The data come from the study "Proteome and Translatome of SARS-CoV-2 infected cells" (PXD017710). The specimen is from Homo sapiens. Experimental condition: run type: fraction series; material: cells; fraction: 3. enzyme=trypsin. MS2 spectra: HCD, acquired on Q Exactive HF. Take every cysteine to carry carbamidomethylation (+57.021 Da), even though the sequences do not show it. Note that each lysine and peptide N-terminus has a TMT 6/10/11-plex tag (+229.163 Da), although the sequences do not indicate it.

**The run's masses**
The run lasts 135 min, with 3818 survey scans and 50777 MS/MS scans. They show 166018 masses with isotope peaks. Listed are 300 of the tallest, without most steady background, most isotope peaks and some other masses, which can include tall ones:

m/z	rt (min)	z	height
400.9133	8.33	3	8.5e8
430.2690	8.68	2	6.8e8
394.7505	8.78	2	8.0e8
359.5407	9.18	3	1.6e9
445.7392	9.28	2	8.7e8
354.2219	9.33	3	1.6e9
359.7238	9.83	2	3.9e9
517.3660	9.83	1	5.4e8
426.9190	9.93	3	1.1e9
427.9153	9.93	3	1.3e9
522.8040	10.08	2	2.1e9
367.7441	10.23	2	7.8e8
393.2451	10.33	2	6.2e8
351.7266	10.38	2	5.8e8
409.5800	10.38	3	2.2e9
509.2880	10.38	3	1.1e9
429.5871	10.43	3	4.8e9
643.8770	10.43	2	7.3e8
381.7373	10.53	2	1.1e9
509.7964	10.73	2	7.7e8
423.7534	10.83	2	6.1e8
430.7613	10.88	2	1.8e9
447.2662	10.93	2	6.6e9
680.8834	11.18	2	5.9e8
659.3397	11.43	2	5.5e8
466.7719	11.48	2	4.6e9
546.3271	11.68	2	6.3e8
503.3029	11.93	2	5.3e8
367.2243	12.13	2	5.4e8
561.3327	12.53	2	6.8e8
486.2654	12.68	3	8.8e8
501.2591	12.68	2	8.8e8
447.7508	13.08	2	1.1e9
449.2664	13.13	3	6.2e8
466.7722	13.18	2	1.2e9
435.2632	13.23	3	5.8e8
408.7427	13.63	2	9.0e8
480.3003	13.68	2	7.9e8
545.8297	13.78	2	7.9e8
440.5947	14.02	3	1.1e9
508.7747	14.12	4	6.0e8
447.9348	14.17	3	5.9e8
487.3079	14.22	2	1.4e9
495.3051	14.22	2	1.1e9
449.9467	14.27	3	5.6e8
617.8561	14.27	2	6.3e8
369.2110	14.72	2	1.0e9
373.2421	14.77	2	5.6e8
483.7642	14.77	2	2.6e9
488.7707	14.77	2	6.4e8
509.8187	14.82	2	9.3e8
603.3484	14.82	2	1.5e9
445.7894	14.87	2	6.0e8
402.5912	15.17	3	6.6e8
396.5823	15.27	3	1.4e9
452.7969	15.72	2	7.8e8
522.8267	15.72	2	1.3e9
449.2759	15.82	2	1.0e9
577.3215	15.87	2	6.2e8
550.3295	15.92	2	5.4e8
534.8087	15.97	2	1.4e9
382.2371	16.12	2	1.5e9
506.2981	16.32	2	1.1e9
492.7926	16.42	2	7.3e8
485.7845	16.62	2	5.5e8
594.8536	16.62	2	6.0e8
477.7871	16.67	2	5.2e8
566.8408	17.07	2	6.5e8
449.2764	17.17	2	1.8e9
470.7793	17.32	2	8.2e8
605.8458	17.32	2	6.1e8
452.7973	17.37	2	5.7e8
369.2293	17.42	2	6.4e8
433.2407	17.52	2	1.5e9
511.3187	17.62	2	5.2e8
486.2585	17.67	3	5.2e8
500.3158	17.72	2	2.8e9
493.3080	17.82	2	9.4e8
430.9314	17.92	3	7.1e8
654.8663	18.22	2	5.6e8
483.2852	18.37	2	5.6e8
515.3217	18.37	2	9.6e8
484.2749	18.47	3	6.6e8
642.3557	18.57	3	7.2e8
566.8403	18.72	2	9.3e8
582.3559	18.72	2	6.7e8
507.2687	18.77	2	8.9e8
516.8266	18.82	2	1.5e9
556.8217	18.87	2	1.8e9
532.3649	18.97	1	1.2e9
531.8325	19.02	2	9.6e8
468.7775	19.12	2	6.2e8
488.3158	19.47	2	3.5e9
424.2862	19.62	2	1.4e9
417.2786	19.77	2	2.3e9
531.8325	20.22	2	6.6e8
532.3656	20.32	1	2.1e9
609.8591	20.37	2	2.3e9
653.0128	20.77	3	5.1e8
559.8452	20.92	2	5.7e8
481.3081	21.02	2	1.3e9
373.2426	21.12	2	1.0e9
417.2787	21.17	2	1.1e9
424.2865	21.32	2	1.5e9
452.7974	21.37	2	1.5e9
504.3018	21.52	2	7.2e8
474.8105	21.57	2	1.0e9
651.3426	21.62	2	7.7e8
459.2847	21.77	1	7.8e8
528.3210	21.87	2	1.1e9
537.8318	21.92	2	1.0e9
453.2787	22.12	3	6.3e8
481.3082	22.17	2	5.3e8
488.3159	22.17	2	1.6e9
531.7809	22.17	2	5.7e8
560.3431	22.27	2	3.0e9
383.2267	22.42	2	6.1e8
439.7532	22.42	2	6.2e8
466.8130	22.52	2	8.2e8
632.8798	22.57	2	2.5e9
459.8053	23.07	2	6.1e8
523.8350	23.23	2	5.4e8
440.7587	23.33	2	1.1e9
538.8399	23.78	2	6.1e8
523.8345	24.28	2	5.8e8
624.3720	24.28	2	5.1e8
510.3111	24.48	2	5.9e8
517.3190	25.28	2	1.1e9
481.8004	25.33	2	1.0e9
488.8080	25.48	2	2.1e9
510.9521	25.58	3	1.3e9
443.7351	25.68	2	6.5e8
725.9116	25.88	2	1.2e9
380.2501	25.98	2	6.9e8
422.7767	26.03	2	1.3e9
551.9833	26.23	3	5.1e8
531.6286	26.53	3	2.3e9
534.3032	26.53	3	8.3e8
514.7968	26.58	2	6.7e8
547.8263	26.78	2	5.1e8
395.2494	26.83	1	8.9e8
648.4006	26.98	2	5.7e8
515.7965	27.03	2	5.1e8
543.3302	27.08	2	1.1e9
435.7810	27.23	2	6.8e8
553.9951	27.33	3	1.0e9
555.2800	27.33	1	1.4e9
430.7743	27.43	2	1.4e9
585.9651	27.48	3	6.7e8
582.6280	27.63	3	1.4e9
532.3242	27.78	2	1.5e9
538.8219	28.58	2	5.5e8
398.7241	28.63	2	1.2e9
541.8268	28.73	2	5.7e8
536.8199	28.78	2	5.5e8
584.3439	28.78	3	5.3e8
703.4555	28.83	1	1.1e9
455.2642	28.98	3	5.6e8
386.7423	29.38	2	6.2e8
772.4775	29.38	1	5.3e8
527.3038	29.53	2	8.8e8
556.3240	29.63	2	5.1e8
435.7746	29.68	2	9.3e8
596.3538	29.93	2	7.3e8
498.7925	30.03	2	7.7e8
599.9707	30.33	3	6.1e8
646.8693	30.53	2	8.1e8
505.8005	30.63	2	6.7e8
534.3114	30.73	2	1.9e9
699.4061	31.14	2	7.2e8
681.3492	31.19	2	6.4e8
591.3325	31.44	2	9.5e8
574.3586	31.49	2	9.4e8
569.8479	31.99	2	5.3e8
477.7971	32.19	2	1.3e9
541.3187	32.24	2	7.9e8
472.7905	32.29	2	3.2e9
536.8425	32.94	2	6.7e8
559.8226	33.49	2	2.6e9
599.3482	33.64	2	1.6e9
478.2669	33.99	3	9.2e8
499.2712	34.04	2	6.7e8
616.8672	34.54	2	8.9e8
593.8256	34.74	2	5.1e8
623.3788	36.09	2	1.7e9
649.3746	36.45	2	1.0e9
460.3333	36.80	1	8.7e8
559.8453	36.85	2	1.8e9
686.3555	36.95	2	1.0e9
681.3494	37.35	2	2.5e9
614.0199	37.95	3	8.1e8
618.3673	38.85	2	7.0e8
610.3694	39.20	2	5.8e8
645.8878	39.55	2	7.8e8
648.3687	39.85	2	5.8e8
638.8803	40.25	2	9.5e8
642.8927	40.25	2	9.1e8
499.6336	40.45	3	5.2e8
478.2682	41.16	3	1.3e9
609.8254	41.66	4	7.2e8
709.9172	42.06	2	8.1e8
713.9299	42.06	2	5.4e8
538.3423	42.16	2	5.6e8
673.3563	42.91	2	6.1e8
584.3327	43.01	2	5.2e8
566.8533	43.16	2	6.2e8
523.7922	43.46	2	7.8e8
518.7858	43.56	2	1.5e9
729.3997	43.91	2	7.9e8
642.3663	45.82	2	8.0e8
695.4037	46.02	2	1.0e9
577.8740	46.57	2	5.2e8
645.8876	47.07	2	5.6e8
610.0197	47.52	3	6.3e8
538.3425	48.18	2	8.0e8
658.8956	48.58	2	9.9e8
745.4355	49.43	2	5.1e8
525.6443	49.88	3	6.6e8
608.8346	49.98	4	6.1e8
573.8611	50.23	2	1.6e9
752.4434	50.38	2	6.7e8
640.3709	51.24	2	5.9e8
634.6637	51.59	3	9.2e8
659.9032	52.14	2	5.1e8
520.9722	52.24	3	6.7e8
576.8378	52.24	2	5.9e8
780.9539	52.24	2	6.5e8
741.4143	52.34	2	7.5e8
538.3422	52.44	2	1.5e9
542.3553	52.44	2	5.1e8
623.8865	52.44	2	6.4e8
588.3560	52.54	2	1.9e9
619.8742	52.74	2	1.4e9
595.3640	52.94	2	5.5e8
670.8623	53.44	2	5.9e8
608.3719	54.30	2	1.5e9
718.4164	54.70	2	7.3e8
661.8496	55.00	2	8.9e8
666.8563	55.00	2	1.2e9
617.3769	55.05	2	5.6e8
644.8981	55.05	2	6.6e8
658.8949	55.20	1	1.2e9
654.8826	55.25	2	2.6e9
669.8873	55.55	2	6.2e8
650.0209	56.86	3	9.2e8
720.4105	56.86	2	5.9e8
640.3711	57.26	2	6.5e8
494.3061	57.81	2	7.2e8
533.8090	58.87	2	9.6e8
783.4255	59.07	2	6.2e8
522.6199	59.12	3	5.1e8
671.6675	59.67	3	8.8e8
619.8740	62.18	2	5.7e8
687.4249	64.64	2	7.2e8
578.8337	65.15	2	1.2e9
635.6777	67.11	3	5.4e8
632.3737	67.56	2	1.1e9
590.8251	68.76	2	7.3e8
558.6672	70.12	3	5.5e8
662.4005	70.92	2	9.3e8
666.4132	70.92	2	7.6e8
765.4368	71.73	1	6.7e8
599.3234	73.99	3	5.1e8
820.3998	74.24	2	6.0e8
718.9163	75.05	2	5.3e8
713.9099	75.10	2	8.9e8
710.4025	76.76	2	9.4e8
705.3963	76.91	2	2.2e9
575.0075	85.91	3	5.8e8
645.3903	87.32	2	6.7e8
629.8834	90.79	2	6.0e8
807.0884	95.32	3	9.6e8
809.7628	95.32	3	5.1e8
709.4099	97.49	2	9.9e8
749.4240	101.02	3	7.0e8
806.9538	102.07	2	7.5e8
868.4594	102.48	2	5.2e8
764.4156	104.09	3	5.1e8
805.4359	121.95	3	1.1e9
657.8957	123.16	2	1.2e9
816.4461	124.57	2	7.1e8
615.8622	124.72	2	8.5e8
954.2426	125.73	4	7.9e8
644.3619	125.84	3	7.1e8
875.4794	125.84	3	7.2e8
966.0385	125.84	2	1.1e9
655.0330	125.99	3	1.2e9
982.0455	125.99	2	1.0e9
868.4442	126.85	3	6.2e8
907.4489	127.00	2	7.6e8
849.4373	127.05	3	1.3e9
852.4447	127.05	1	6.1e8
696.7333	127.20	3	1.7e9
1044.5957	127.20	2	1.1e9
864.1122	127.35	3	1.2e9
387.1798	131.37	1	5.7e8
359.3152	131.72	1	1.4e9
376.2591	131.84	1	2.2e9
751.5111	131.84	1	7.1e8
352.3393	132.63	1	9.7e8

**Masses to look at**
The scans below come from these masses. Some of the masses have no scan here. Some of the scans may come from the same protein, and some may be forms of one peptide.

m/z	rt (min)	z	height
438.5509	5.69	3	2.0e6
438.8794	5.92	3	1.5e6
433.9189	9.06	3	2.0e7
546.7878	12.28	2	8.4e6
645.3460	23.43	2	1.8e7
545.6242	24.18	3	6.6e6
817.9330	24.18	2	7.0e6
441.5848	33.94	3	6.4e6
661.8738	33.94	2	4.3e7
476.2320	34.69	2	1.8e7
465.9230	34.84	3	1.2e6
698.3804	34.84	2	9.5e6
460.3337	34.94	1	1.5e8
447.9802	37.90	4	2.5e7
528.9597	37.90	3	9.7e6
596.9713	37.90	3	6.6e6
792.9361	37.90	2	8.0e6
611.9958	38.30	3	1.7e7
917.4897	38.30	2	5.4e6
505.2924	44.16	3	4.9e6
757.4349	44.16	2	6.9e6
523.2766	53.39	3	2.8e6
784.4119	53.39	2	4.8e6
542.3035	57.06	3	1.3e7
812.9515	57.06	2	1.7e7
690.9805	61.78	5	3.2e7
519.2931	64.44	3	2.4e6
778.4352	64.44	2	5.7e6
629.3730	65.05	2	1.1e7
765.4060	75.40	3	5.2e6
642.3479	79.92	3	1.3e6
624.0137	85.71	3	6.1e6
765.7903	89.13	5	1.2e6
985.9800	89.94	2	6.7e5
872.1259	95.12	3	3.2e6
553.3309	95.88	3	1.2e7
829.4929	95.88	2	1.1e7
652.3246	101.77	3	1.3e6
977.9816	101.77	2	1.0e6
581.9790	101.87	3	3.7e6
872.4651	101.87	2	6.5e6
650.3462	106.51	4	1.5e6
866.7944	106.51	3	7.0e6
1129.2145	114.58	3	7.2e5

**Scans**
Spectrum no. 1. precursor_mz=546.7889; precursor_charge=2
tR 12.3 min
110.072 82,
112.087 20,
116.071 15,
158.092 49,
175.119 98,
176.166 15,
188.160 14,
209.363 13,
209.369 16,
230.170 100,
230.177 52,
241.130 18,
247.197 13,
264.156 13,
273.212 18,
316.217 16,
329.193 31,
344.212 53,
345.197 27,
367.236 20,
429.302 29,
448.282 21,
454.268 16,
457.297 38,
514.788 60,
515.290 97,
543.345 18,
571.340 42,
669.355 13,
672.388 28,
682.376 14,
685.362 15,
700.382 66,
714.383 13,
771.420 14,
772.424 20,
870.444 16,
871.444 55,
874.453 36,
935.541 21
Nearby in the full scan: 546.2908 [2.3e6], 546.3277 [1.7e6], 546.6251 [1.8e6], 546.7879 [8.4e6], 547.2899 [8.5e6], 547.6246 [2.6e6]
Possible identities: {"NINEAM[Oxidation]R": "99%"}
Peak annotations: intact tag 230.170, y1 175.119, b4 700.382, parent-CH4SO^2+ 514.788, b1 344.212, y1-NH3 158.092, b3 571.340, b2 457.297, y3-CH4SO 329.193, a2 429.302, a4 672.388, immonium R-NH3 112.087, a3 543.345, a1 316.217, y6-CH4SO 685.362, b4-H2O 682.376, b5 771.420

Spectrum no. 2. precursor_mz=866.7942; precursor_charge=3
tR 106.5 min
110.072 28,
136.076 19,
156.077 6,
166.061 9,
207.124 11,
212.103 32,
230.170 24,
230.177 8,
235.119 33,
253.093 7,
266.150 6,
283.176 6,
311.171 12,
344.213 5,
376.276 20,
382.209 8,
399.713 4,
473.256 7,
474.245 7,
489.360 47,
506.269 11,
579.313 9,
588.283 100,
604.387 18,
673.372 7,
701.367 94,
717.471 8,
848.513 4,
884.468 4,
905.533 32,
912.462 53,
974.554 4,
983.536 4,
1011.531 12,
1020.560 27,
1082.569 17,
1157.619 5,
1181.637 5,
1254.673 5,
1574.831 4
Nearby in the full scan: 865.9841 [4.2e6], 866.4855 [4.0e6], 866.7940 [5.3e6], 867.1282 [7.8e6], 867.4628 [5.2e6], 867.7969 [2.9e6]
Possible identities: {"NEDIPNVAVYPHN[Deamidated]GMIDLK": "99%"}
Peak annotations: b3 588.283, b4 701.367, b6 912.462, y2 489.360, internal PH 235.119, internal PN 212.103, y6 905.533, immonium H 110.072, y7 1020.560, intact tag 230.170, y1 376.276, immonium Y 136.076, y3 604.387, b8 1082.569, b7 1011.531, internal PNV 311.171, internal PH-CO 207.124, y8^2+ 579.313, y4 717.471, internal PNVA 382.209, b2 473.256, internal HN[Deamidated] 253.093, a4 673.372, b1 344.213, b9 1181.637, y8 1157.619, y9 1254.673, a6 884.468, y5 848.513, a7 983.536

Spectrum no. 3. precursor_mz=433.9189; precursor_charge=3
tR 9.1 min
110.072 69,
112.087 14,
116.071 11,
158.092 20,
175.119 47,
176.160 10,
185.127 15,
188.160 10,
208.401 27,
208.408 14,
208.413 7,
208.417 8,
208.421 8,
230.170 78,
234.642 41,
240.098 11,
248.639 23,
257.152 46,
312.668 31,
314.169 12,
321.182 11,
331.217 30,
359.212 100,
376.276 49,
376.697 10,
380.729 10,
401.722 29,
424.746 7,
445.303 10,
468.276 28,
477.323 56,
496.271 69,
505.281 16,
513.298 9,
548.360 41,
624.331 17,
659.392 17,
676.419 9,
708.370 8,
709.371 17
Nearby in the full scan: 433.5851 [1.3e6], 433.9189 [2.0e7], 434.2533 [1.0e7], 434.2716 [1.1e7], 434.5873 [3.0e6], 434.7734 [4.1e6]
Possible identities: {"EHQQATK": "99%"}
Peak annotations: b1 359.212, intact tag 230.170, b2 496.271, immonium H 110.072, y2 477.323, y1 376.276, y3 548.360, b3^2+ 312.668, a1 331.217, a2 468.276, b2^2+ 248.639, b3 624.331, y4-NH3 659.392, b4^2+ 376.697, y4 676.419

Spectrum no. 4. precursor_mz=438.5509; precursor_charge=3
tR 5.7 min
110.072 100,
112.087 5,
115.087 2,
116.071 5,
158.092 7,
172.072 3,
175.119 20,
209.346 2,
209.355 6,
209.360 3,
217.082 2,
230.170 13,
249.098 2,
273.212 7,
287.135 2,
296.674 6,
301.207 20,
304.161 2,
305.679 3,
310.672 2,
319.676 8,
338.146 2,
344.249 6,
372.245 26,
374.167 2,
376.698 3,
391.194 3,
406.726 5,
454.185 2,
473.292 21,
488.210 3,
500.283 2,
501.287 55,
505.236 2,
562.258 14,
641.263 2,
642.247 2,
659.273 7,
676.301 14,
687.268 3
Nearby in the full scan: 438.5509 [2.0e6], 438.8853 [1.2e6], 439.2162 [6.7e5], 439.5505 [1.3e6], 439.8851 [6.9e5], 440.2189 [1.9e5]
Possible identities: {"AAEHNGNSER": "99%"}
Peak annotations: immonium H 110.072, b3 501.287, b2 372.245, a3 473.292, y1 175.119, b1 301.207, y5 562.258, y6 676.301, intact tag 230.170, b4^2+ 319.676, y6-NH3 659.273, a1 273.212, y1-NH3 158.092, a2 344.249, immonium R-NH3 112.087, y3 391.194, b5^2+ 376.698, internal NG 172.072, y4-NH3 488.210, internal AEH 338.146, y2-NH3 287.135, b4-H2O^2+ 310.672, internal SE 217.082, y3-NH3 374.167, y4 505.236, y2 304.161

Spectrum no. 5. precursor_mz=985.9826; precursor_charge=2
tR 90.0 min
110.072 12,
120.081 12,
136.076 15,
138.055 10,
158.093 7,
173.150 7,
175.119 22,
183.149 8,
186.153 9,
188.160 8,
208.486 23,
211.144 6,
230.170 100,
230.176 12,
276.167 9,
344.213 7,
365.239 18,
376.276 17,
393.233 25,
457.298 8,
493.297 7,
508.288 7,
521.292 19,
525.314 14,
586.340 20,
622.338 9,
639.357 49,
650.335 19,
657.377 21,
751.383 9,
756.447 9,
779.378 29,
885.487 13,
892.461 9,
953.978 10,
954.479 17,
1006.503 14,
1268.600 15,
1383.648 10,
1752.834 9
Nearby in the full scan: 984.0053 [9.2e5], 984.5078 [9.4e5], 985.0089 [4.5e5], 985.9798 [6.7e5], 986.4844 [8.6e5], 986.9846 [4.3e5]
Possible identities: {"YQEELNFDNPLGM[Oxidation]R": "99%"}
Peak annotations: intact tag 230.170, y6-CH4SO 639.357, b4 779.378, b1 393.233, y1 175.119, b2 521.292, b3 650.335, a1 365.239, parent-CH4SO^2+ M+1 954.479, b8 1268.600, immonium Y 136.076, y5-CH4SO 525.314, b6 1006.503, immonium F 120.081, parent-CH4SO^2+ 953.978, a3 622.338, b5 892.461, a4 751.383, y1-NH3 158.093, a2 493.297

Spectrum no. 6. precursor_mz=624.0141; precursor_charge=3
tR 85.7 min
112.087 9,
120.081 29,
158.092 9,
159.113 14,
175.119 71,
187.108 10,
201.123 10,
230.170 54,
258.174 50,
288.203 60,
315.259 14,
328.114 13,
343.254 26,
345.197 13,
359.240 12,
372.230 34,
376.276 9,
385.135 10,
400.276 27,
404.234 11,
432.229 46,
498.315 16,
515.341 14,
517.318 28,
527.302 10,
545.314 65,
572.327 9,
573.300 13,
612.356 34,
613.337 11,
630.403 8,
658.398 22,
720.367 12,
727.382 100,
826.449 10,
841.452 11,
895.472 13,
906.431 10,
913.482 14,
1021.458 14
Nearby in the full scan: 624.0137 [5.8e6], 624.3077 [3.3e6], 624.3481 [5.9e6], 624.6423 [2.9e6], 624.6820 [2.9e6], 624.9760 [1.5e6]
Possible identities: {"LGPDDVSVDIDAIRR": "99%"}
Peak annotations: b5 727.382, y1 175.119, intact tag 230.170, y4^2+ 258.174, y6^2+ 372.230, b4 612.356, b2 400.276, b1 343.254, y4-NH3 498.315, internal VS-CO 159.113, a1 315.259, y4 515.341, b7 913.482, internal PDD 328.114, b7-H2O 895.472, y5-NH3 613.337, y7-NH3 841.452, internal VS 187.108, b6 826.449, internal GPDD 385.135, immonium R-NH3 112.087, y10^2+ 572.327, y1-NH3 158.092

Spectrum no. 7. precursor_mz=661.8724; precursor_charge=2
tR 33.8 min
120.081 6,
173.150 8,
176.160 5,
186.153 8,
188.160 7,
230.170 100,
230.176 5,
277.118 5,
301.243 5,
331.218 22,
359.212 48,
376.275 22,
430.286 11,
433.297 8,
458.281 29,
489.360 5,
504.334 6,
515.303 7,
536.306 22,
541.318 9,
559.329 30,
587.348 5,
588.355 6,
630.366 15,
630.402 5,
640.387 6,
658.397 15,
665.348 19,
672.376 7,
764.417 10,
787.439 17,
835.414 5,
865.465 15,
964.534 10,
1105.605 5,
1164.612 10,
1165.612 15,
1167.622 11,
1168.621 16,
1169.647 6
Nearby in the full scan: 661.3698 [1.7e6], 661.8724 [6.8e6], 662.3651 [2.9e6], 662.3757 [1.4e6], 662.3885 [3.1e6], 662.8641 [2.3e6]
Possible identities: {"EVTVECK": "99%"}
Peak annotations: intact tag 230.170, b1 359.212, b3 559.329, b2 458.281, y1 376.275, y2 536.306, a1 331.218, y3 665.348, b5 787.439, y5 865.465, b4 658.397, a2 430.286, y4 764.417, y6 964.534, b3-H2O 541.318, b4-H2O 640.387, a4 630.402

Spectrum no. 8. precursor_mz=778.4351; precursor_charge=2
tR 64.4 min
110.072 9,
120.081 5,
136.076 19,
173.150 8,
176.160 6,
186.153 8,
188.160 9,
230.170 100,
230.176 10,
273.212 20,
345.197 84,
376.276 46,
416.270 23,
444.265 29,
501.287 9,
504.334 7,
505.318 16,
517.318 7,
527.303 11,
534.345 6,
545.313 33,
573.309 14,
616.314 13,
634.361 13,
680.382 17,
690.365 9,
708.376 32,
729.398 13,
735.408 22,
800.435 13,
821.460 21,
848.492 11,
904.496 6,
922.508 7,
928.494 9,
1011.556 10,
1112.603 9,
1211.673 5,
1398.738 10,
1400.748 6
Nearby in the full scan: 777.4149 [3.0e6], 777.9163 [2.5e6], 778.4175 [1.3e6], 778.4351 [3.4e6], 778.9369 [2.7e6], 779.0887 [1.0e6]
Possible identities: {"DVTYLTEEK": "99%"}
Peak annotations: intact tag 230.170, b1 345.197, y1 376.276, b3 545.313, b4 708.376, b2 444.265, a2 416.270, y4 735.408, b5 821.460, immonium Y 136.076, a4 680.382, y2 505.318, y3 634.361, y5 848.492, b3-H2O 527.303, y6 1011.556, b4-H2O 690.365, y7 1112.603, a3 517.318, b6 922.508, b6-H2O 904.496, y8 1211.673

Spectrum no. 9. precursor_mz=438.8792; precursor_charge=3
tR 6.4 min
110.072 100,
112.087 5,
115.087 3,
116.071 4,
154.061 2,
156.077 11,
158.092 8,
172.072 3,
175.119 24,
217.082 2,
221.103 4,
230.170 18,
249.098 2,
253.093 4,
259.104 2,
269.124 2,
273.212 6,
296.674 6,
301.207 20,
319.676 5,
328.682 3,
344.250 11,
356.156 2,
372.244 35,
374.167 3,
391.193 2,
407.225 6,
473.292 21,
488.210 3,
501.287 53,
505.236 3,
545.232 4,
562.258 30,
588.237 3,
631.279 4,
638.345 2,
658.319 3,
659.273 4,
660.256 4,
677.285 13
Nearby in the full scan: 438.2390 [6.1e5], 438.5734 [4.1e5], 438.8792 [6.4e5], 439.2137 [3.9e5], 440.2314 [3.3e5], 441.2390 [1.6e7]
Compared with scan 4, the neutral mass is about 0.98 Da heavier. The peaks in common include scan 4's b1, b2, b3, b4^2+, y1, y3, y4 and y5. Shifted by that mass: that scan's y6 to 677.285.
Possible identities: {"AAEHN[Deamidated]GNSER": "99%"}
Peak annotations: immonium H 110.072, b3 501.287, b2 372.244, y5 562.258, y1 175.119, a3 473.292, b1 301.207, intact tag 230.170, y6 677.285, a2 344.250, y1-NH3 158.092, a1 273.212, immonium R-NH3 112.087, b4^2+ 319.676, internal HN[Deamidated] 253.093, y6-NH3 660.256, y6-H2O 659.273, y5-NH3 545.232, internal GN 172.072, y3-NH3 374.167, y4 505.236, y4-NH3 488.210, y3 391.193, internal SE 217.082, b4 638.345, internal GNS 259.104

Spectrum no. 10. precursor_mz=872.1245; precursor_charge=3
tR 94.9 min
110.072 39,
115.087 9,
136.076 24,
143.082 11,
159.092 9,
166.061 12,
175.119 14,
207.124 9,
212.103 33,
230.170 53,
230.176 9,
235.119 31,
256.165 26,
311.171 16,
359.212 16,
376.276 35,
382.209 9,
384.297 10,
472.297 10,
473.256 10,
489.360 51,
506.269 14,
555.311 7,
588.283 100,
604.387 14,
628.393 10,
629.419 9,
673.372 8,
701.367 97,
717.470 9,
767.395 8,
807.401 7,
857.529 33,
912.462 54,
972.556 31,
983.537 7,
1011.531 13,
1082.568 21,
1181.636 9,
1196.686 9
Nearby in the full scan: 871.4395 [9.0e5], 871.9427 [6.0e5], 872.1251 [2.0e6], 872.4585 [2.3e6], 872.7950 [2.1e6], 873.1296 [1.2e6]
Compared with scan 2, this peptide measures about 15.99 Da heavier. Recurring here: scan 2's b6, b7, b8, b9, y1, y2, y3 and y4.
Possible identities: {"NEDIPNVAVYPHN[Deamidated]GM[Oxidation]IDLK": "85%", "something unlisted": "15%"}
Peak annotations: b3 588.283, b4 701.367, b6 912.462, intact tag 230.170, y2 489.360, immonium H 110.072, y1 376.276, internal PN 212.103, y6-CH4SO 857.529, y7-CH4SO 972.556, internal PH 235.119, immonium Y 136.076, b8 1082.568, internal PNV 311.171, y3 604.387, b7 1011.531, b2 473.256, internal PH-CO 207.124, b9 1181.636, internal PNVA 382.209, y4 717.470, a4 673.372, a7 983.537

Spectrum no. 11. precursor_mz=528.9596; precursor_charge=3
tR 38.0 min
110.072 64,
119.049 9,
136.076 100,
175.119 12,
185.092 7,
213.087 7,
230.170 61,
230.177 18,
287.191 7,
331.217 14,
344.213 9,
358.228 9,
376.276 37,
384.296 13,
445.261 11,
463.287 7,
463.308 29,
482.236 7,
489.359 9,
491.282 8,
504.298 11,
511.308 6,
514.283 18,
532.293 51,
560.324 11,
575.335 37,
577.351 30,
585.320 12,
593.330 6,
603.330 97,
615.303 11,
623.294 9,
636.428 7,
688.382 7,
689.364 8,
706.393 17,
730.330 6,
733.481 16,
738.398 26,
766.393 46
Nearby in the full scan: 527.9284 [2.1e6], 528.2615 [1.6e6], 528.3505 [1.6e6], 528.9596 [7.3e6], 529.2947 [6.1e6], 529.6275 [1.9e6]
Possible identities: {"GASSAYLENSK": "99%"}
Peak annotations: immonium Y 136.076, b5 603.330, intact tag 230.170, b4 532.293, b6 766.393, y1 376.276, a5 575.335, y3 577.351, y2 463.308, a6 738.398, b4-H2O 514.283, y4 706.393, b5-H2O 585.320, a4 504.298, b3 445.261, y3-NH3 560.324, b2 358.228, y4-NH3 689.364, y4-H2O 688.382, b1 287.191

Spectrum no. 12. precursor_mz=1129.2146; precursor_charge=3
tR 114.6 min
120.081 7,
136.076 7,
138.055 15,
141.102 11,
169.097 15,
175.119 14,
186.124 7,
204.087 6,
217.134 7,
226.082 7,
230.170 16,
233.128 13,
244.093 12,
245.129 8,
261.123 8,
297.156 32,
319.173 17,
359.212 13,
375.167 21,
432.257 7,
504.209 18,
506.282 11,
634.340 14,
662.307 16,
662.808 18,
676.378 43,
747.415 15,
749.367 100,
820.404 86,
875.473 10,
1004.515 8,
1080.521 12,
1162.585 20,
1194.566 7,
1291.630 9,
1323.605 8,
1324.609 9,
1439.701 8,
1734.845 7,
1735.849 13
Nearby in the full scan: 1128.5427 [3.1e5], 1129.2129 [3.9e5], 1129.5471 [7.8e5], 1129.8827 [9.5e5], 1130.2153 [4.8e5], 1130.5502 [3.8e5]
Possible identities: {"EFQDAPYNEVTGAPAQFEGTEQAPFLGSR": "99%"}
Peak annotations: b4 749.367, b5 820.404, y6 676.378, internal PAQ 297.156, internal PYN 375.167, y11 1162.585, internal PYNE 504.209, y3 319.173, intact tag 230.170, internal AP 169.097, y7 747.415, y1 175.119, b3 634.340, y16 M+1 1735.849, internal PY-CO 233.128, b1 359.212, b7 1080.521, internal QD 244.093, internal AP-CO 141.102, b2 506.282, y8 875.473, y12 1291.630, b9 M+1 1324.609, internal PF 245.129, internal PY 261.123, b9 1323.605, y9 1004.515, immonium F 120.081, internal PF-CO 217.134, y16 1734.845, b8 1194.566, immonium Y 136.076, y4 432.257

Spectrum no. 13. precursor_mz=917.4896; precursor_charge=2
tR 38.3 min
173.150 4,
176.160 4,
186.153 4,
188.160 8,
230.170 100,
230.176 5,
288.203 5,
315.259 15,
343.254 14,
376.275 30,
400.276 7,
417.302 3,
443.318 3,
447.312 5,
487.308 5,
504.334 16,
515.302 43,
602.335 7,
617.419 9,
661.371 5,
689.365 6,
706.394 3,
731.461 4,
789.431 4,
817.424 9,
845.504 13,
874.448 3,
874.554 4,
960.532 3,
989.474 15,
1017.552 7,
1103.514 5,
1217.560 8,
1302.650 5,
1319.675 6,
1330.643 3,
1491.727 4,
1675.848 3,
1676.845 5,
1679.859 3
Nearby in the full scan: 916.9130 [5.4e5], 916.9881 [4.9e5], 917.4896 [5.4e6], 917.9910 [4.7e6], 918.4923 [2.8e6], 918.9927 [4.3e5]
Possible identities: {"IGDSSQGDNNLQK": "99%"}
Peak annotations: intact tag 230.170, b3 515.302, y1 376.275, y2 504.334, a1 315.259, b8 989.474, b1 343.254, y5 845.504, y3 617.419, b6 817.424, b10 1217.560, b4 602.335, y7 1017.552, b2 400.276, b5 689.365, y10 1319.675, y10-NH3 1302.650, b9 1103.514, a5 661.371, a3 487.308, a6 789.431, y4 731.461, y12 1491.727, b7 874.448, b11 1330.643, y6 960.532

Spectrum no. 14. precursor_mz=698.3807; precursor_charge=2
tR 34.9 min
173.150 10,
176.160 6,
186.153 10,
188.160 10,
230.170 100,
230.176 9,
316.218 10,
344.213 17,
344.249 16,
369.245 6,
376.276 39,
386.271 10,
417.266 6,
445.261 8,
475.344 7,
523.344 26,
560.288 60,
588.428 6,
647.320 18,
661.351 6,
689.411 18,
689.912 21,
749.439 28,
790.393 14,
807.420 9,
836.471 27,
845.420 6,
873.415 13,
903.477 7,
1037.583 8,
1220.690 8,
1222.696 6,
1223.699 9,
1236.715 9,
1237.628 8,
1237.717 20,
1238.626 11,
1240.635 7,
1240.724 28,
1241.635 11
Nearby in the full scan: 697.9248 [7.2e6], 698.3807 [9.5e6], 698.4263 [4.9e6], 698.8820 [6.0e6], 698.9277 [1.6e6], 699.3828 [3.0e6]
Possible identities: {"NTDSPEFK": "99%"}
Peak annotations: intact tag 230.170, b3 560.288, y1 376.276, y4 749.439, y5 836.471, y2 523.344, b4 647.320, b1 344.213, b6 873.415, a1 316.218, b2 445.261, a2 417.266, a6 845.420

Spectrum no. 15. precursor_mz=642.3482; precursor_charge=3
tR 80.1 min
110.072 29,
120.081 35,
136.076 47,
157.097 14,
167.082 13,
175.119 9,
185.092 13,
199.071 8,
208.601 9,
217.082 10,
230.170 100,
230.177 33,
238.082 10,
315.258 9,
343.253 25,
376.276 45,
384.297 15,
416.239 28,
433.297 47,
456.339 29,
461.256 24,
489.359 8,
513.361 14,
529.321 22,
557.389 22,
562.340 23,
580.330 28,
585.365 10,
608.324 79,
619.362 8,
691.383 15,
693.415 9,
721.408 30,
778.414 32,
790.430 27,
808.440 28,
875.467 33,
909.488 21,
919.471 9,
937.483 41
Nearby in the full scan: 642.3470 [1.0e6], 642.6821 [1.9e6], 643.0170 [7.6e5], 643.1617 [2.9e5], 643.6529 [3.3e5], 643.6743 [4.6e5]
Possible identities: {"SSGFISELPSEEGK": "99%"}
Peak annotations: intact tag 230.170, b4 608.324, y2 433.297, y1 376.276, b7 937.483, immonium F 120.081, y6 875.467, y5 778.414, b5 721.408, a4 580.330, b6 808.440, b6-H2O 790.430, b3 461.256, y3 562.340, a7 909.488, y4 691.383, internal PS-CO 157.097, internal PS-H2O 167.082, internal PS 185.092, internal SE 217.082, a5 693.415, b7-H2O 919.471, internal SE-H2O 199.071

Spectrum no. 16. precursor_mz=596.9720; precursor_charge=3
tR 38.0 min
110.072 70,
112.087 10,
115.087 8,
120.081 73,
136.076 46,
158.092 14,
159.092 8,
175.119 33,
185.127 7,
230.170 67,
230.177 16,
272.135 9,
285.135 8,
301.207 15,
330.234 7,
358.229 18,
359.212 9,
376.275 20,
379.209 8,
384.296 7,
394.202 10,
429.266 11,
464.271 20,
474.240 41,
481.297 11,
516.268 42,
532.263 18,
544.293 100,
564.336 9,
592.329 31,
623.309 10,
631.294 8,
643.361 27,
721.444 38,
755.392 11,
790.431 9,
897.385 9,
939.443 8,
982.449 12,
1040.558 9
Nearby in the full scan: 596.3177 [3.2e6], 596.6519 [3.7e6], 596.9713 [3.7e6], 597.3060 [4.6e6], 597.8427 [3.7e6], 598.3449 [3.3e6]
Possible identities: {"QADVFPDRDHFGR": "99%"}
Peak annotations: b3 544.293, immonium F 120.081, immonium H 110.072, intact tag 230.170, y4 516.268, y1 175.119, b4 643.361, b1 358.229, y1-NH3 158.092, y8-NH3 982.449, b2 429.266, y6^2+ 394.202, y10^2+ 623.309, immonium R-NH3 112.087, internal DR 272.135, b5 790.431, internal HF 285.135, y5 631.294, y3 379.209, a1 330.234

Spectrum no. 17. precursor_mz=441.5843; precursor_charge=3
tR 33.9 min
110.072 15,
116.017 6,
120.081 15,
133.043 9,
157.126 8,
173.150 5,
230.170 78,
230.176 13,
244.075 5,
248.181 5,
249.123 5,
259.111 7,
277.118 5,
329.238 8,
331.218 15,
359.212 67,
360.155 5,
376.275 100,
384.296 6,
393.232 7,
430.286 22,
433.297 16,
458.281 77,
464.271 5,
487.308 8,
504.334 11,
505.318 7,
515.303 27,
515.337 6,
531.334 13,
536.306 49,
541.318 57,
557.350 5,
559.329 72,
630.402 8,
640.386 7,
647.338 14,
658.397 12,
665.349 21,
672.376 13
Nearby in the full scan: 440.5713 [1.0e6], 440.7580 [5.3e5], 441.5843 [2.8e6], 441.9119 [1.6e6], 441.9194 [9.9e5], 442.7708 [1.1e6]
The same neutral mass as scan 7, in a different charge state and at about the same time. Shared peaks include that scan's b1, b2, b3, b4, y1, y2 and y3.
Possible identities: {"EVTVECK": "99%"}
Peak annotations: y1 376.275, intact tag 230.170, b2 458.281, b3 559.329, b1 359.212, b3-H2O 541.318, y2 536.306, a2 430.286, y3 665.349, a1 331.218, y3-H2O 647.338, a3 531.334, b4 658.397, immonium C(cam) 133.043, a4 630.402, b4-H2O 640.386

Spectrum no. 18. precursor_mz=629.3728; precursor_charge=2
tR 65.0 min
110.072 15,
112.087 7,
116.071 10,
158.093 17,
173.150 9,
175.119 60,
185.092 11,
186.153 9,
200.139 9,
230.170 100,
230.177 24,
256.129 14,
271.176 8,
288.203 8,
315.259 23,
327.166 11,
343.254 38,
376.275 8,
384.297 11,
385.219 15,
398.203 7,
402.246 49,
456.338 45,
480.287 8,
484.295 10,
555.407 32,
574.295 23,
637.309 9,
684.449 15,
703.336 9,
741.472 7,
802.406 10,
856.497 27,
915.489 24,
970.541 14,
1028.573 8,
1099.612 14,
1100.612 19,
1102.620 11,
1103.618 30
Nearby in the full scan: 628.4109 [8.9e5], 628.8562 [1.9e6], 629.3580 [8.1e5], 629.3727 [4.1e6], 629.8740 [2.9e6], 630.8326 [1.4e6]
Possible identities: {"LLVEGDNLR": "99%"}
Peak annotations: intact tag 230.170, y1 175.119, y3 402.246, b2 456.338, b1 343.254, b3 555.407, b6 856.497, y8 915.489, y5 574.295, a1 315.259, y1-NH3 158.093, y3-NH3 385.219, b4 684.449, b7 970.541, y7 802.406, y6 703.336, y2 288.203, y2-NH3 271.176, immonium R-NH3 112.087, b5 741.472

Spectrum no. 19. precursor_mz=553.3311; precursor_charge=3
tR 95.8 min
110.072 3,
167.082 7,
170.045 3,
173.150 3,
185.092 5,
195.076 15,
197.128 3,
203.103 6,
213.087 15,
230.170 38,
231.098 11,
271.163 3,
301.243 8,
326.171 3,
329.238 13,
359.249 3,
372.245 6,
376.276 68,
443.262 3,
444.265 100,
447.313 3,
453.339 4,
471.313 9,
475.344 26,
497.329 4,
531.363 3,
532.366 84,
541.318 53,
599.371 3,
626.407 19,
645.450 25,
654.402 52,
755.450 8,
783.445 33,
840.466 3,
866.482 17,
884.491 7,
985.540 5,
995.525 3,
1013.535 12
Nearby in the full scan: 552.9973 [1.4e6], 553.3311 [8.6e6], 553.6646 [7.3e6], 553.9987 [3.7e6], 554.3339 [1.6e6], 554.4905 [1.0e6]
Possible identities: {"VDPLETELGVK": "99%"}
Peak annotations: b2 444.265, y3 532.366, y1 376.276, b3 541.318, b4 654.402, intact tag 230.170, b5 783.445, y2 475.344, y4 645.450, a4 626.407, b6-H2O 866.482, internal DP 213.087, b1 329.238, b7 1013.535, internal ET 231.098, a5 755.450, a1 301.243, b6 884.491, internal ET-CO 203.103, internal DP-CO 185.092, a7 985.540, b7-H2O 995.525, internal DPL 326.171, y1-NH3 359.249

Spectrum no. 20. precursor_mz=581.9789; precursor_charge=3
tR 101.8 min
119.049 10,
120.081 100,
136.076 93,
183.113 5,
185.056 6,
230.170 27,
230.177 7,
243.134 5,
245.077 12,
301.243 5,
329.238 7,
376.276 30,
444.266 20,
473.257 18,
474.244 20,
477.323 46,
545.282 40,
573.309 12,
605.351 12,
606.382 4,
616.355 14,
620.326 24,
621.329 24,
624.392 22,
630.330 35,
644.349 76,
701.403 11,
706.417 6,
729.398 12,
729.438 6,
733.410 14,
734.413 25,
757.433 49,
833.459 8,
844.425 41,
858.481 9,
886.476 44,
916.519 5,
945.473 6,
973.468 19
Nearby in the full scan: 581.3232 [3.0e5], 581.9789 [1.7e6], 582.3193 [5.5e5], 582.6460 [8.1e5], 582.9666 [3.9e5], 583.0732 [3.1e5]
Possible identities: {"VDEGVDEFFTK": "99%"}
Peak annotations: immonium F 120.081, y2 477.323, b6 844.425, b4 630.330, y1 376.276, intact tag 230.170, y3 624.392, b2 444.266, b7 973.468, b3 573.309, b5 729.398, a5 701.403, b1 329.238, a7 945.473, a1 301.243, y3-H2O 606.382

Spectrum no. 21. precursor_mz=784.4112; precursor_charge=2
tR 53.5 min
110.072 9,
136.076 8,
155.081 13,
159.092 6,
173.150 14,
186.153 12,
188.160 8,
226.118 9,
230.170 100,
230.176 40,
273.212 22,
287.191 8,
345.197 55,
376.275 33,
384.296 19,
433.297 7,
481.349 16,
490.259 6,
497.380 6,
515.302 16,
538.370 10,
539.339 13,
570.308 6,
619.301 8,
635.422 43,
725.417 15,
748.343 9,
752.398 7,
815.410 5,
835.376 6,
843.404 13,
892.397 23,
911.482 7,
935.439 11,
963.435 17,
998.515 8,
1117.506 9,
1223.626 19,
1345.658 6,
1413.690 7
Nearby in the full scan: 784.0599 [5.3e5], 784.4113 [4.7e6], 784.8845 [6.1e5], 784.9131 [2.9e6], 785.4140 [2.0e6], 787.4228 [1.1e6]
Possible identities: {"DPQSGEWYK": "99%"}
Peak annotations: intact tag 230.170, b1 345.197, y1 376.275, y8 1223.626, y3 725.417, y2 539.339, b6 843.404, immonium Y 136.076, y6 998.515, y5 911.482, b3 570.308, immonium W 159.092, a6 815.410

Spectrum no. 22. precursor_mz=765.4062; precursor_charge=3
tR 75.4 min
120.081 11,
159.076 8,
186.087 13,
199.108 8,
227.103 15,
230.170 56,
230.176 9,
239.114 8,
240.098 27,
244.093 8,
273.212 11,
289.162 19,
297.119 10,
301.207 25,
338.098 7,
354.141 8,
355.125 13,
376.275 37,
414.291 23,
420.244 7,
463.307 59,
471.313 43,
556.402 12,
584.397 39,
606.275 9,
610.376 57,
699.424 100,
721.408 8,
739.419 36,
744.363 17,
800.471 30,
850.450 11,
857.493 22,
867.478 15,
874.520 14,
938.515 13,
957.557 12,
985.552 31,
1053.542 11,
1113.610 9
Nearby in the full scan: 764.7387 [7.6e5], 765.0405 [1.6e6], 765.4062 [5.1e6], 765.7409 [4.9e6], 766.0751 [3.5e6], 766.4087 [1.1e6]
Possible identities: {"ALGLDTGQQQDAQEFSK": "99%"}
Peak annotations: b5 699.424, y2 463.307, y3 610.376, intact tag 230.170, b3 471.313, b4 584.397, y1 376.275, y4 739.419, b8 985.552, b6 800.471, b1 301.207, b2 414.291, b7 857.493, y5 867.478, internal GQ 186.087, y6 938.515, a4 556.402, a8 957.557, y7 1053.542, y5-NH3 850.450, immonium F 120.081, a1 273.212, b9 1113.610, internal QD 244.093, internal TG 159.076, y4-H2O 721.408

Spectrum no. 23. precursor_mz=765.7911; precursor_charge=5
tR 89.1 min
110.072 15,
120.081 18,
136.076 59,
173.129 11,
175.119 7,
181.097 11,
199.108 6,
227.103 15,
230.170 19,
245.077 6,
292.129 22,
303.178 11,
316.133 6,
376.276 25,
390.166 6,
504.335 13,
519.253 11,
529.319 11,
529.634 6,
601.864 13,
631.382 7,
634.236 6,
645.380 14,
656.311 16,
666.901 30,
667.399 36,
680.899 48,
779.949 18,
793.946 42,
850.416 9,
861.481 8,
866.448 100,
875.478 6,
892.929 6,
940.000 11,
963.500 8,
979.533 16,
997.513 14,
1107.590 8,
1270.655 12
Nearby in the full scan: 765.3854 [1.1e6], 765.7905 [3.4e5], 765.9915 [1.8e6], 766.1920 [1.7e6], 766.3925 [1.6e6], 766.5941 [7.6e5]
Possible identities: {"GIELAVRPHSAPEYEDETMTVYQIPIHSEQR": "99%"}
Peak annotations: y7 866.448, immonium Y 136.076, b11^2+ 680.899, b13^2+ 793.946, internal YQ 292.129, intact tag 230.170, y8 979.533, y5 656.311, immonium H 110.072, internal PE 227.103, b10^2+ 645.380, b16^2+ 997.513, b9^2+ 601.864, y10 1270.655, y4 519.253, b3 529.319, b15^2+ 940.000, y2 303.178, y9 1107.590, y1 175.119, b13^3+ 529.634, internal PEYED 634.236, internal PEY 390.166, b14^2+ 875.478, internal ED 245.077, internal PE-CO 199.108

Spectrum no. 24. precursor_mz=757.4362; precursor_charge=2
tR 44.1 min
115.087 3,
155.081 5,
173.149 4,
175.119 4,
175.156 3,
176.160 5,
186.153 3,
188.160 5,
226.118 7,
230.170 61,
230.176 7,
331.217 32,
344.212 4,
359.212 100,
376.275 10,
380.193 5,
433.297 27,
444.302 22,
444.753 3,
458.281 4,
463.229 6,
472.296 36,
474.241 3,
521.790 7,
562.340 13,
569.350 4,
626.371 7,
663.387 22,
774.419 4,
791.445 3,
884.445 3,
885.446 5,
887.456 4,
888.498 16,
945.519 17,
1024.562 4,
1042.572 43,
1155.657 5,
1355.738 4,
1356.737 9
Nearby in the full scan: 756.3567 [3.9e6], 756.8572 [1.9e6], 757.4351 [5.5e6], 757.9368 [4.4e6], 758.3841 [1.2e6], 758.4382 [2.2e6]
Possible identities: {"ELPGPQTEGK": "99%"}
Peak annotations: b1 359.212, intact tag 230.170, y8 1042.572, b2 472.296, a1 331.217, y2 433.297, a2 444.302, y4 663.387, y7 945.519, y6 888.498, y3 562.340, y1 376.275, y8^2+ 521.790, internal PQ 226.118, b4 626.371, internal PG 155.081, internal PGPQ 380.193, y9 1155.657, b3 569.350, y8-H2O 1024.562, y5-NH3 774.419, y6^2+ 444.753, y5 791.445

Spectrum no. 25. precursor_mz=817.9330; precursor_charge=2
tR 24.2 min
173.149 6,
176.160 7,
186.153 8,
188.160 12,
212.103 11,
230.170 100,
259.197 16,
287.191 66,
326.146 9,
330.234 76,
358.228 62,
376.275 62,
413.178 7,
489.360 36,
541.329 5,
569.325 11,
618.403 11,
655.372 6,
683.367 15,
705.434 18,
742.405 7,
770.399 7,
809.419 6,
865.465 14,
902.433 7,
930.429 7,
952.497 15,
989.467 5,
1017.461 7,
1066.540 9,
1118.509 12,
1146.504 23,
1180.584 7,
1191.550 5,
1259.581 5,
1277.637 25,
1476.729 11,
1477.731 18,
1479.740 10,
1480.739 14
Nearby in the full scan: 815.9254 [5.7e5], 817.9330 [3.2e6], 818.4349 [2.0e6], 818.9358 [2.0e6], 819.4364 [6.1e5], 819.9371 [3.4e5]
Possible identities: {"GAPNNSCSEIK": "99%"}
Peak annotations: intact tag 230.170, a2 330.234, b1 287.191, b2 358.228, y1 376.275, y2 489.360, y9 1277.637, b9 1146.504, y4 705.434, a1 259.197, y6 952.497, b5 683.367, y5 865.465, a9 1118.509, b4 569.325, y3 618.403, internal PN 212.103, internal PNN 326.146, y7 1066.540, b7 930.429, a7 902.433, y8 1180.584, a6 742.405, b8 1017.461, b6 770.399, internal PNNS 413.178, parent-NH3^2+ 809.419, a5 655.372, b10 1259.581, a4 541.329, a8 989.467

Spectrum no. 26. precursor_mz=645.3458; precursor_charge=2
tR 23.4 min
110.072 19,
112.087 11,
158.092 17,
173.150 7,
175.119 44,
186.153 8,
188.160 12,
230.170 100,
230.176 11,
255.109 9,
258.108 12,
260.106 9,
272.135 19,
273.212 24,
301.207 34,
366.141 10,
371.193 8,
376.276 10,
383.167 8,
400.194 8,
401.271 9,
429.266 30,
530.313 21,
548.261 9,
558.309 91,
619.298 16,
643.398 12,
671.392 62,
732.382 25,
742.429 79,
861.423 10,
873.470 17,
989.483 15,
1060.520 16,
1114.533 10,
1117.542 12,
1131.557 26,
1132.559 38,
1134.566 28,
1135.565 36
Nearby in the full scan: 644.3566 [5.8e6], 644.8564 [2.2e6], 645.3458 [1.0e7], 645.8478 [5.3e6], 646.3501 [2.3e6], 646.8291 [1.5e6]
Possible identities: {"AQEIAMQNR": "99%"}
Peak annotations: intact tag 230.170, b3 558.309, b5 742.429, b4 671.392, y1 175.119, b1 301.207, b2 429.266, y6 732.382, a1 273.212, a3 530.313, y2-NH3 272.135, b6 873.470, y1-NH3 158.092, y5 619.298, y8 989.483, a4 643.398, internal QE 258.108, immonium R-NH3 112.087, y7 861.423, y4 548.261, internal MQ 260.106, a2 401.271, internal QEI 371.193, y3-NH3 400.194

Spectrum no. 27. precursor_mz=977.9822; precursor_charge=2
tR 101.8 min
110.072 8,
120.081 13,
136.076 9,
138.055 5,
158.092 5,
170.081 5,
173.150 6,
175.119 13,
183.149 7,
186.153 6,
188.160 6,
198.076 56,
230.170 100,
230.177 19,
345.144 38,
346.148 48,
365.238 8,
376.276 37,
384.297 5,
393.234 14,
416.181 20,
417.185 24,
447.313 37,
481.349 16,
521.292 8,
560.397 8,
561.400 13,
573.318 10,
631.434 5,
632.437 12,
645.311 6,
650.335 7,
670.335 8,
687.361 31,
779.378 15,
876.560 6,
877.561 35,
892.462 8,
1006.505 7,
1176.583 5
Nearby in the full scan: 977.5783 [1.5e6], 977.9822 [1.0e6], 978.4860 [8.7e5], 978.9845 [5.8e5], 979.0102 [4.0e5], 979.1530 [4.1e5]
Compared with scan 5, this peptide measures about 16.00 Da lighter. The peaks in common include scan 5's b1, b2, b3, b4, b5, b6 and y1.
Possible identities: {"YQEELNFDNPLGMR": "99%"}
Peak annotations: intact tag 230.170, y6 687.361, b4 779.378, b1 393.234, y1 175.119, immonium F 120.081, y5 573.318, immonium Y 136.076, b2 521.292, y6-NH3 670.335, a1 365.238, b5 892.462, b6 1006.505, b3 650.335, y10 1176.583, y1-NH3 158.092

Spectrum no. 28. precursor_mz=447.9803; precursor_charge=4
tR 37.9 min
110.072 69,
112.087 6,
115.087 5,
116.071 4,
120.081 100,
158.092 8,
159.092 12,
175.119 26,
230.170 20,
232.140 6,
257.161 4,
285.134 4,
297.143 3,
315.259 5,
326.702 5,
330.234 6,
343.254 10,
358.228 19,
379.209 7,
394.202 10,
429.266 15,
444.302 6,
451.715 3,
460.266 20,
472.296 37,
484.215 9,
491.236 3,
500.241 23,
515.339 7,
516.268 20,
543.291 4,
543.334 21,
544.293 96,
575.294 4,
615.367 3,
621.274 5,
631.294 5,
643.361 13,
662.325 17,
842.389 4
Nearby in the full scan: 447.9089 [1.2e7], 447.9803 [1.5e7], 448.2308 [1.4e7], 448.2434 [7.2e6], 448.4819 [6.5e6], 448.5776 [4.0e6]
Same neutral mass as scan 16, at another charge and at about the same time. Recurring here: scan 16's b2, b3, b4, y1, y3, y4, y5 and y6^2+.
Possible identities: {"QADVFPDRDHFGR": "99%"}
Peak annotations: immonium F 120.081, b3 544.293, immonium H 110.072, y1 175.119, y8^2+ 500.241, y4 516.268, intact tag 230.170, b1 358.228, b2 429.266, b4 643.361, y6^2+ 394.202, internal PDRD 484.215, y1-NH3 158.092, y3 379.209, y2 232.140, a1 330.234, immonium R-NH3 112.087, y5 631.294, internal PDRDH 621.274, internal HF 285.134, y8-H2O^2+ 491.236, y7^2+ 451.715, a4 615.367
Probable second peptide in the scan: LEAHSDWVR (3+, m/z 447.91): y3 460.266, b2 472.296, b3 543.334, y4 575.294, y5 662.325

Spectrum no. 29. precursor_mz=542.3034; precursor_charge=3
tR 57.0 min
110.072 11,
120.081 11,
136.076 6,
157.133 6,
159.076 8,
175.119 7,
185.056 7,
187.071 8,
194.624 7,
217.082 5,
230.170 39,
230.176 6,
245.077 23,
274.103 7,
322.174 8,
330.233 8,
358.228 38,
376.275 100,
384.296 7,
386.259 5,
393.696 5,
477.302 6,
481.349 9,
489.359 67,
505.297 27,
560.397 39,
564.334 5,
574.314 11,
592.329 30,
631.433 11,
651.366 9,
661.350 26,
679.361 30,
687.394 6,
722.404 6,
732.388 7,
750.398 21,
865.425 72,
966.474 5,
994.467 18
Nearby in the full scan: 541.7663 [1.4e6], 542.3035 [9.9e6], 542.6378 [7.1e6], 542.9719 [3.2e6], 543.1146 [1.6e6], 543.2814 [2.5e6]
Possible identities: {"QFSSADEAALK": "99%"}
Peak annotations: y1 376.275, b6 865.425, y2 489.359, y3 560.397, intact tag 230.170, b1 358.228, b3 592.329, b4 679.361, b2 505.297, b4-H2O 661.350, internal DE 245.077, b5 750.398, b7 994.467, y4 631.433, immonium F 120.081, b3-H2O 574.314, a4 651.366, internal SA 159.076, a1 330.233, internal AD 187.071, b5-H2O 732.388, internal SAD 274.103, a5 722.404, a2 477.302, a7 966.474, internal DE-CO 217.082, a3 564.334

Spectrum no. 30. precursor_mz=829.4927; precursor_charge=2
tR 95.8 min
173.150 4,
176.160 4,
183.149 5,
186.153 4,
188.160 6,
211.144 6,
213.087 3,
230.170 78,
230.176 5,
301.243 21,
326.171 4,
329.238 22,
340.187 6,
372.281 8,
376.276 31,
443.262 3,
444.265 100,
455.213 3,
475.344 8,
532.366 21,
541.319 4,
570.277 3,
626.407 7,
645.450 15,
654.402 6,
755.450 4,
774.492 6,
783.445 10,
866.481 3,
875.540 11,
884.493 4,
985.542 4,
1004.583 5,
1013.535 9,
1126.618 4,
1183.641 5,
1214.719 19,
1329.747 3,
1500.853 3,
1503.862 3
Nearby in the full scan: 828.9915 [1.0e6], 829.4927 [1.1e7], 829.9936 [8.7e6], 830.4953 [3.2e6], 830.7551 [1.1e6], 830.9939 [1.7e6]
Same neutral mass as scan 19, in a different charge state and at about the same time. Shared peaks include scan 19's b4, b5, b6, b7, y1, y2, y3 and y4.
Possible identities: {"VDPLETELGVK": "99%"}
Peak annotations: b2 444.265, intact tag 230.170, y1 376.276, b1 329.238, y3 532.366, a1 301.243, y9 1214.719, y4 645.450, y6 875.540, b5 783.445, b7 1013.535, y2 475.344, a4 626.407, b4 654.402, y5 774.492, internal PLE 340.187, internal PL 211.144, b9 1183.641, internal PL-CO 183.149, y7 1004.583, b6 884.493, b3 541.319, b8 1126.618, a7 985.542, internal DPL 326.171, a5 755.450, y10 1329.747, b6-H2O 866.481, internal DP 213.087, internal DPLE 455.213, internal PLETE 570.277

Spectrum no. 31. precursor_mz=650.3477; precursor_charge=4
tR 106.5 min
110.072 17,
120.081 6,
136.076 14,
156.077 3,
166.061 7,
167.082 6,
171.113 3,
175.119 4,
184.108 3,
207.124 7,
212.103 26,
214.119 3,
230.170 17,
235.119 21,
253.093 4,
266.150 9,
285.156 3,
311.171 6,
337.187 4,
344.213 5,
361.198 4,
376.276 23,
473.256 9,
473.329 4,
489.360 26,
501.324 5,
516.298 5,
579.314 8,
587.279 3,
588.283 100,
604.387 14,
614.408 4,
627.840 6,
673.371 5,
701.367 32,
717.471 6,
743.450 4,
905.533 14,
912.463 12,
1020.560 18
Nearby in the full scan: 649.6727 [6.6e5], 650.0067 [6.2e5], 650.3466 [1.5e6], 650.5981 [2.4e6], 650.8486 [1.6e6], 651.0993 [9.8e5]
The same neutral mass as scan 2, in a different charge state and at about the same time. Recurring here: that scan's b6, y1, y2, y3, y4, y6, y7 and y8^2+.
Possible identities: {"NEDIPNVAVYPHN[Deamidated]GMIDLK": "99%"}
Peak annotations: b3 588.283, b4 701.367, internal PN 212.103, y2 489.360, y1 376.276, internal PH 235.119, y7 1020.560, immonium H 110.072, intact tag 230.170, y6 905.533, y3 604.387, immonium Y 136.076, b6 912.463, b2 473.256, y8^2+ 579.314, internal PH-CO 207.124, internal PNV 311.171, y9^2+ 627.840, y4 717.471, b1 344.213, a4 673.371, internal HN[Deamidated] 253.093, internal PN-CO 184.108, internal NVA 285.156, internal VA 171.113, internal NV 214.119

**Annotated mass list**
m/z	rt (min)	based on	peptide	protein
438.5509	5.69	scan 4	AAEHNGNSER	CARMIL1
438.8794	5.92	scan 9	AAEHN[Deamidated]GNSER	CARMIL1
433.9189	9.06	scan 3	EHQQATK	USP15
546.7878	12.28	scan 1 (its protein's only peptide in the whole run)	NINEAM[Oxidation]R	RAB29 (rests on one peptide)
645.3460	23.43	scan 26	AQEIAMQNR	MCCC2
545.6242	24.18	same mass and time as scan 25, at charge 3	GAPNNSCSEIK	UBE3A
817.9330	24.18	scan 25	GAPNNSCSEIK	UBE3A
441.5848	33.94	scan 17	EVTVECK	ATP1B3
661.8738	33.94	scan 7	EVTVECK	ATP1B3
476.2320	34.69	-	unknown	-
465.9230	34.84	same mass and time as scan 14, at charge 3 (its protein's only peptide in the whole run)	NTDSPEFK	CC2D1A (rests on one peptide)
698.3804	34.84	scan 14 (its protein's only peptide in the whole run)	NTDSPEFK	CC2D1A (rests on one peptide)
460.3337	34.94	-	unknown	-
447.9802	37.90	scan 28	QADVFPDRDHFGR	MCCC2
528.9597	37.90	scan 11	GASSAYLENSK	UBE3A
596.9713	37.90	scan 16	QADVFPDRDHFGR	MCCC2
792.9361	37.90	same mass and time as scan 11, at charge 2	GASSAYLENSK	UBE3A
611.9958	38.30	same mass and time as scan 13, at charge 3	IGDSSQGDNNLQK	UBE3A
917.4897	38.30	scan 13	IGDSSQGDNNLQK	UBE3A
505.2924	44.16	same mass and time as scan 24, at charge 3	ELPGPQTEGK	PAG1
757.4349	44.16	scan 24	ELPGPQTEGK	PAG1
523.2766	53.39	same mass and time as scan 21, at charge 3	DPQSGEWYK	USP48
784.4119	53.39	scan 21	DPQSGEWYK	USP48
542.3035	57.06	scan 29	QFSSADEAALK	MCCC2
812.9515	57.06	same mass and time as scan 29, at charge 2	QFSSADEAALK	MCCC2
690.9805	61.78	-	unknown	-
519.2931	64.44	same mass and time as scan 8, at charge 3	DVTYLTEEK	UBE3A
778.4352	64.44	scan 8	DVTYLTEEK	UBE3A
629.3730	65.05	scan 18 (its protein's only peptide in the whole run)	LLVEGDNLR	POLR3A (rests on one peptide)
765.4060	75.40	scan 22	ALGLDTGQQQDAQEFSK	USP48
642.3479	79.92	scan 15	SSGFISELPSEEGK	CARMIL1
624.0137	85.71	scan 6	LGPDDVSVDIDAIRR	UBE3A
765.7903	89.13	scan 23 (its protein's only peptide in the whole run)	GIELAVRPHSAPEYEDETMTVYQIPIHSEQR	ELAC2 (rests on one peptide)
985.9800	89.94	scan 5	YQEELNFDNPLGM[Oxidation]R	USP15
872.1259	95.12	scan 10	NEDIPNVAVYPHN[Deamidated]GM[Oxidation]IDLK	ATP1B3
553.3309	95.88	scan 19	VDPLETELGVK	UBE3A
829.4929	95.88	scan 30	VDPLETELGVK	UBE3A
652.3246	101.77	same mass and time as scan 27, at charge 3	YQEELNFDNPLGMR	USP15
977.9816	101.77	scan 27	YQEELNFDNPLGMR	USP15
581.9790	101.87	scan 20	VDEGVDEFFTK	CARMIL1
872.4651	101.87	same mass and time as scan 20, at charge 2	VDEGVDEFFTK	CARMIL1
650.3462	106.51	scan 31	NEDIPNVAVYPHN[Deamidated]GMIDLK	ATP1B3
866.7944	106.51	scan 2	NEDIPNVAVYPHN[Deamidated]GMIDLK	ATP1B3
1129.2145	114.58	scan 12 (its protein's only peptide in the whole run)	EFQDAPYNEVTGAPAQFEGTEQAPFLGSR	DIDO1 (rests on one peptide)

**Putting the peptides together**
- Scans 2, 7, 10, 17 and 31: 2 peptides of Sodium/potassium-transporting ATPase subunit beta-3 (ATP1B3, P54709). These scans cover residues 195-213 and 245-251 of its 279 residues.
- Scans 3, 5 and 27: 2 peptides of Ubiquitin carboxyl-terminal hydrolase 15 (USP15, Q9Y4E8). These scans cover residues 322-335 and 814-820 of its 981 residues.
- Scans 4, 9, 15 and 20: 3 peptides of F-actin-uncapping protein LRRC16A (CARMIL1, Q5VZK9). These scans cover residues 967-980, 1022-1032 and 1113-1122 of its 1371 residues.
- Scans 6, 8, 11, 13, 19, 25 and 30: 6 peptides of Ubiquitin-protein ligase E3A (UBE3A, Q05086). These scans cover residues 91-112, 124-132, 214-241 and 425-435 of its 875 residues.
- Scans 16, 26, 28 and 29: 3 peptides of Methylcrotonoyl-CoA carboxylase beta chain, mitochondrial (MCCC2, Q9HCC0). These scans cover residues 156-164, 181-193 and 496-506 of its 563 residues.
- Scans 21 and 22: 2 peptides of Ubiquitin carboxyl-terminal hydrolase 48 (USP48, Q86UV5). These scans cover residues 171-187 and 360-368 of its 1035 residues.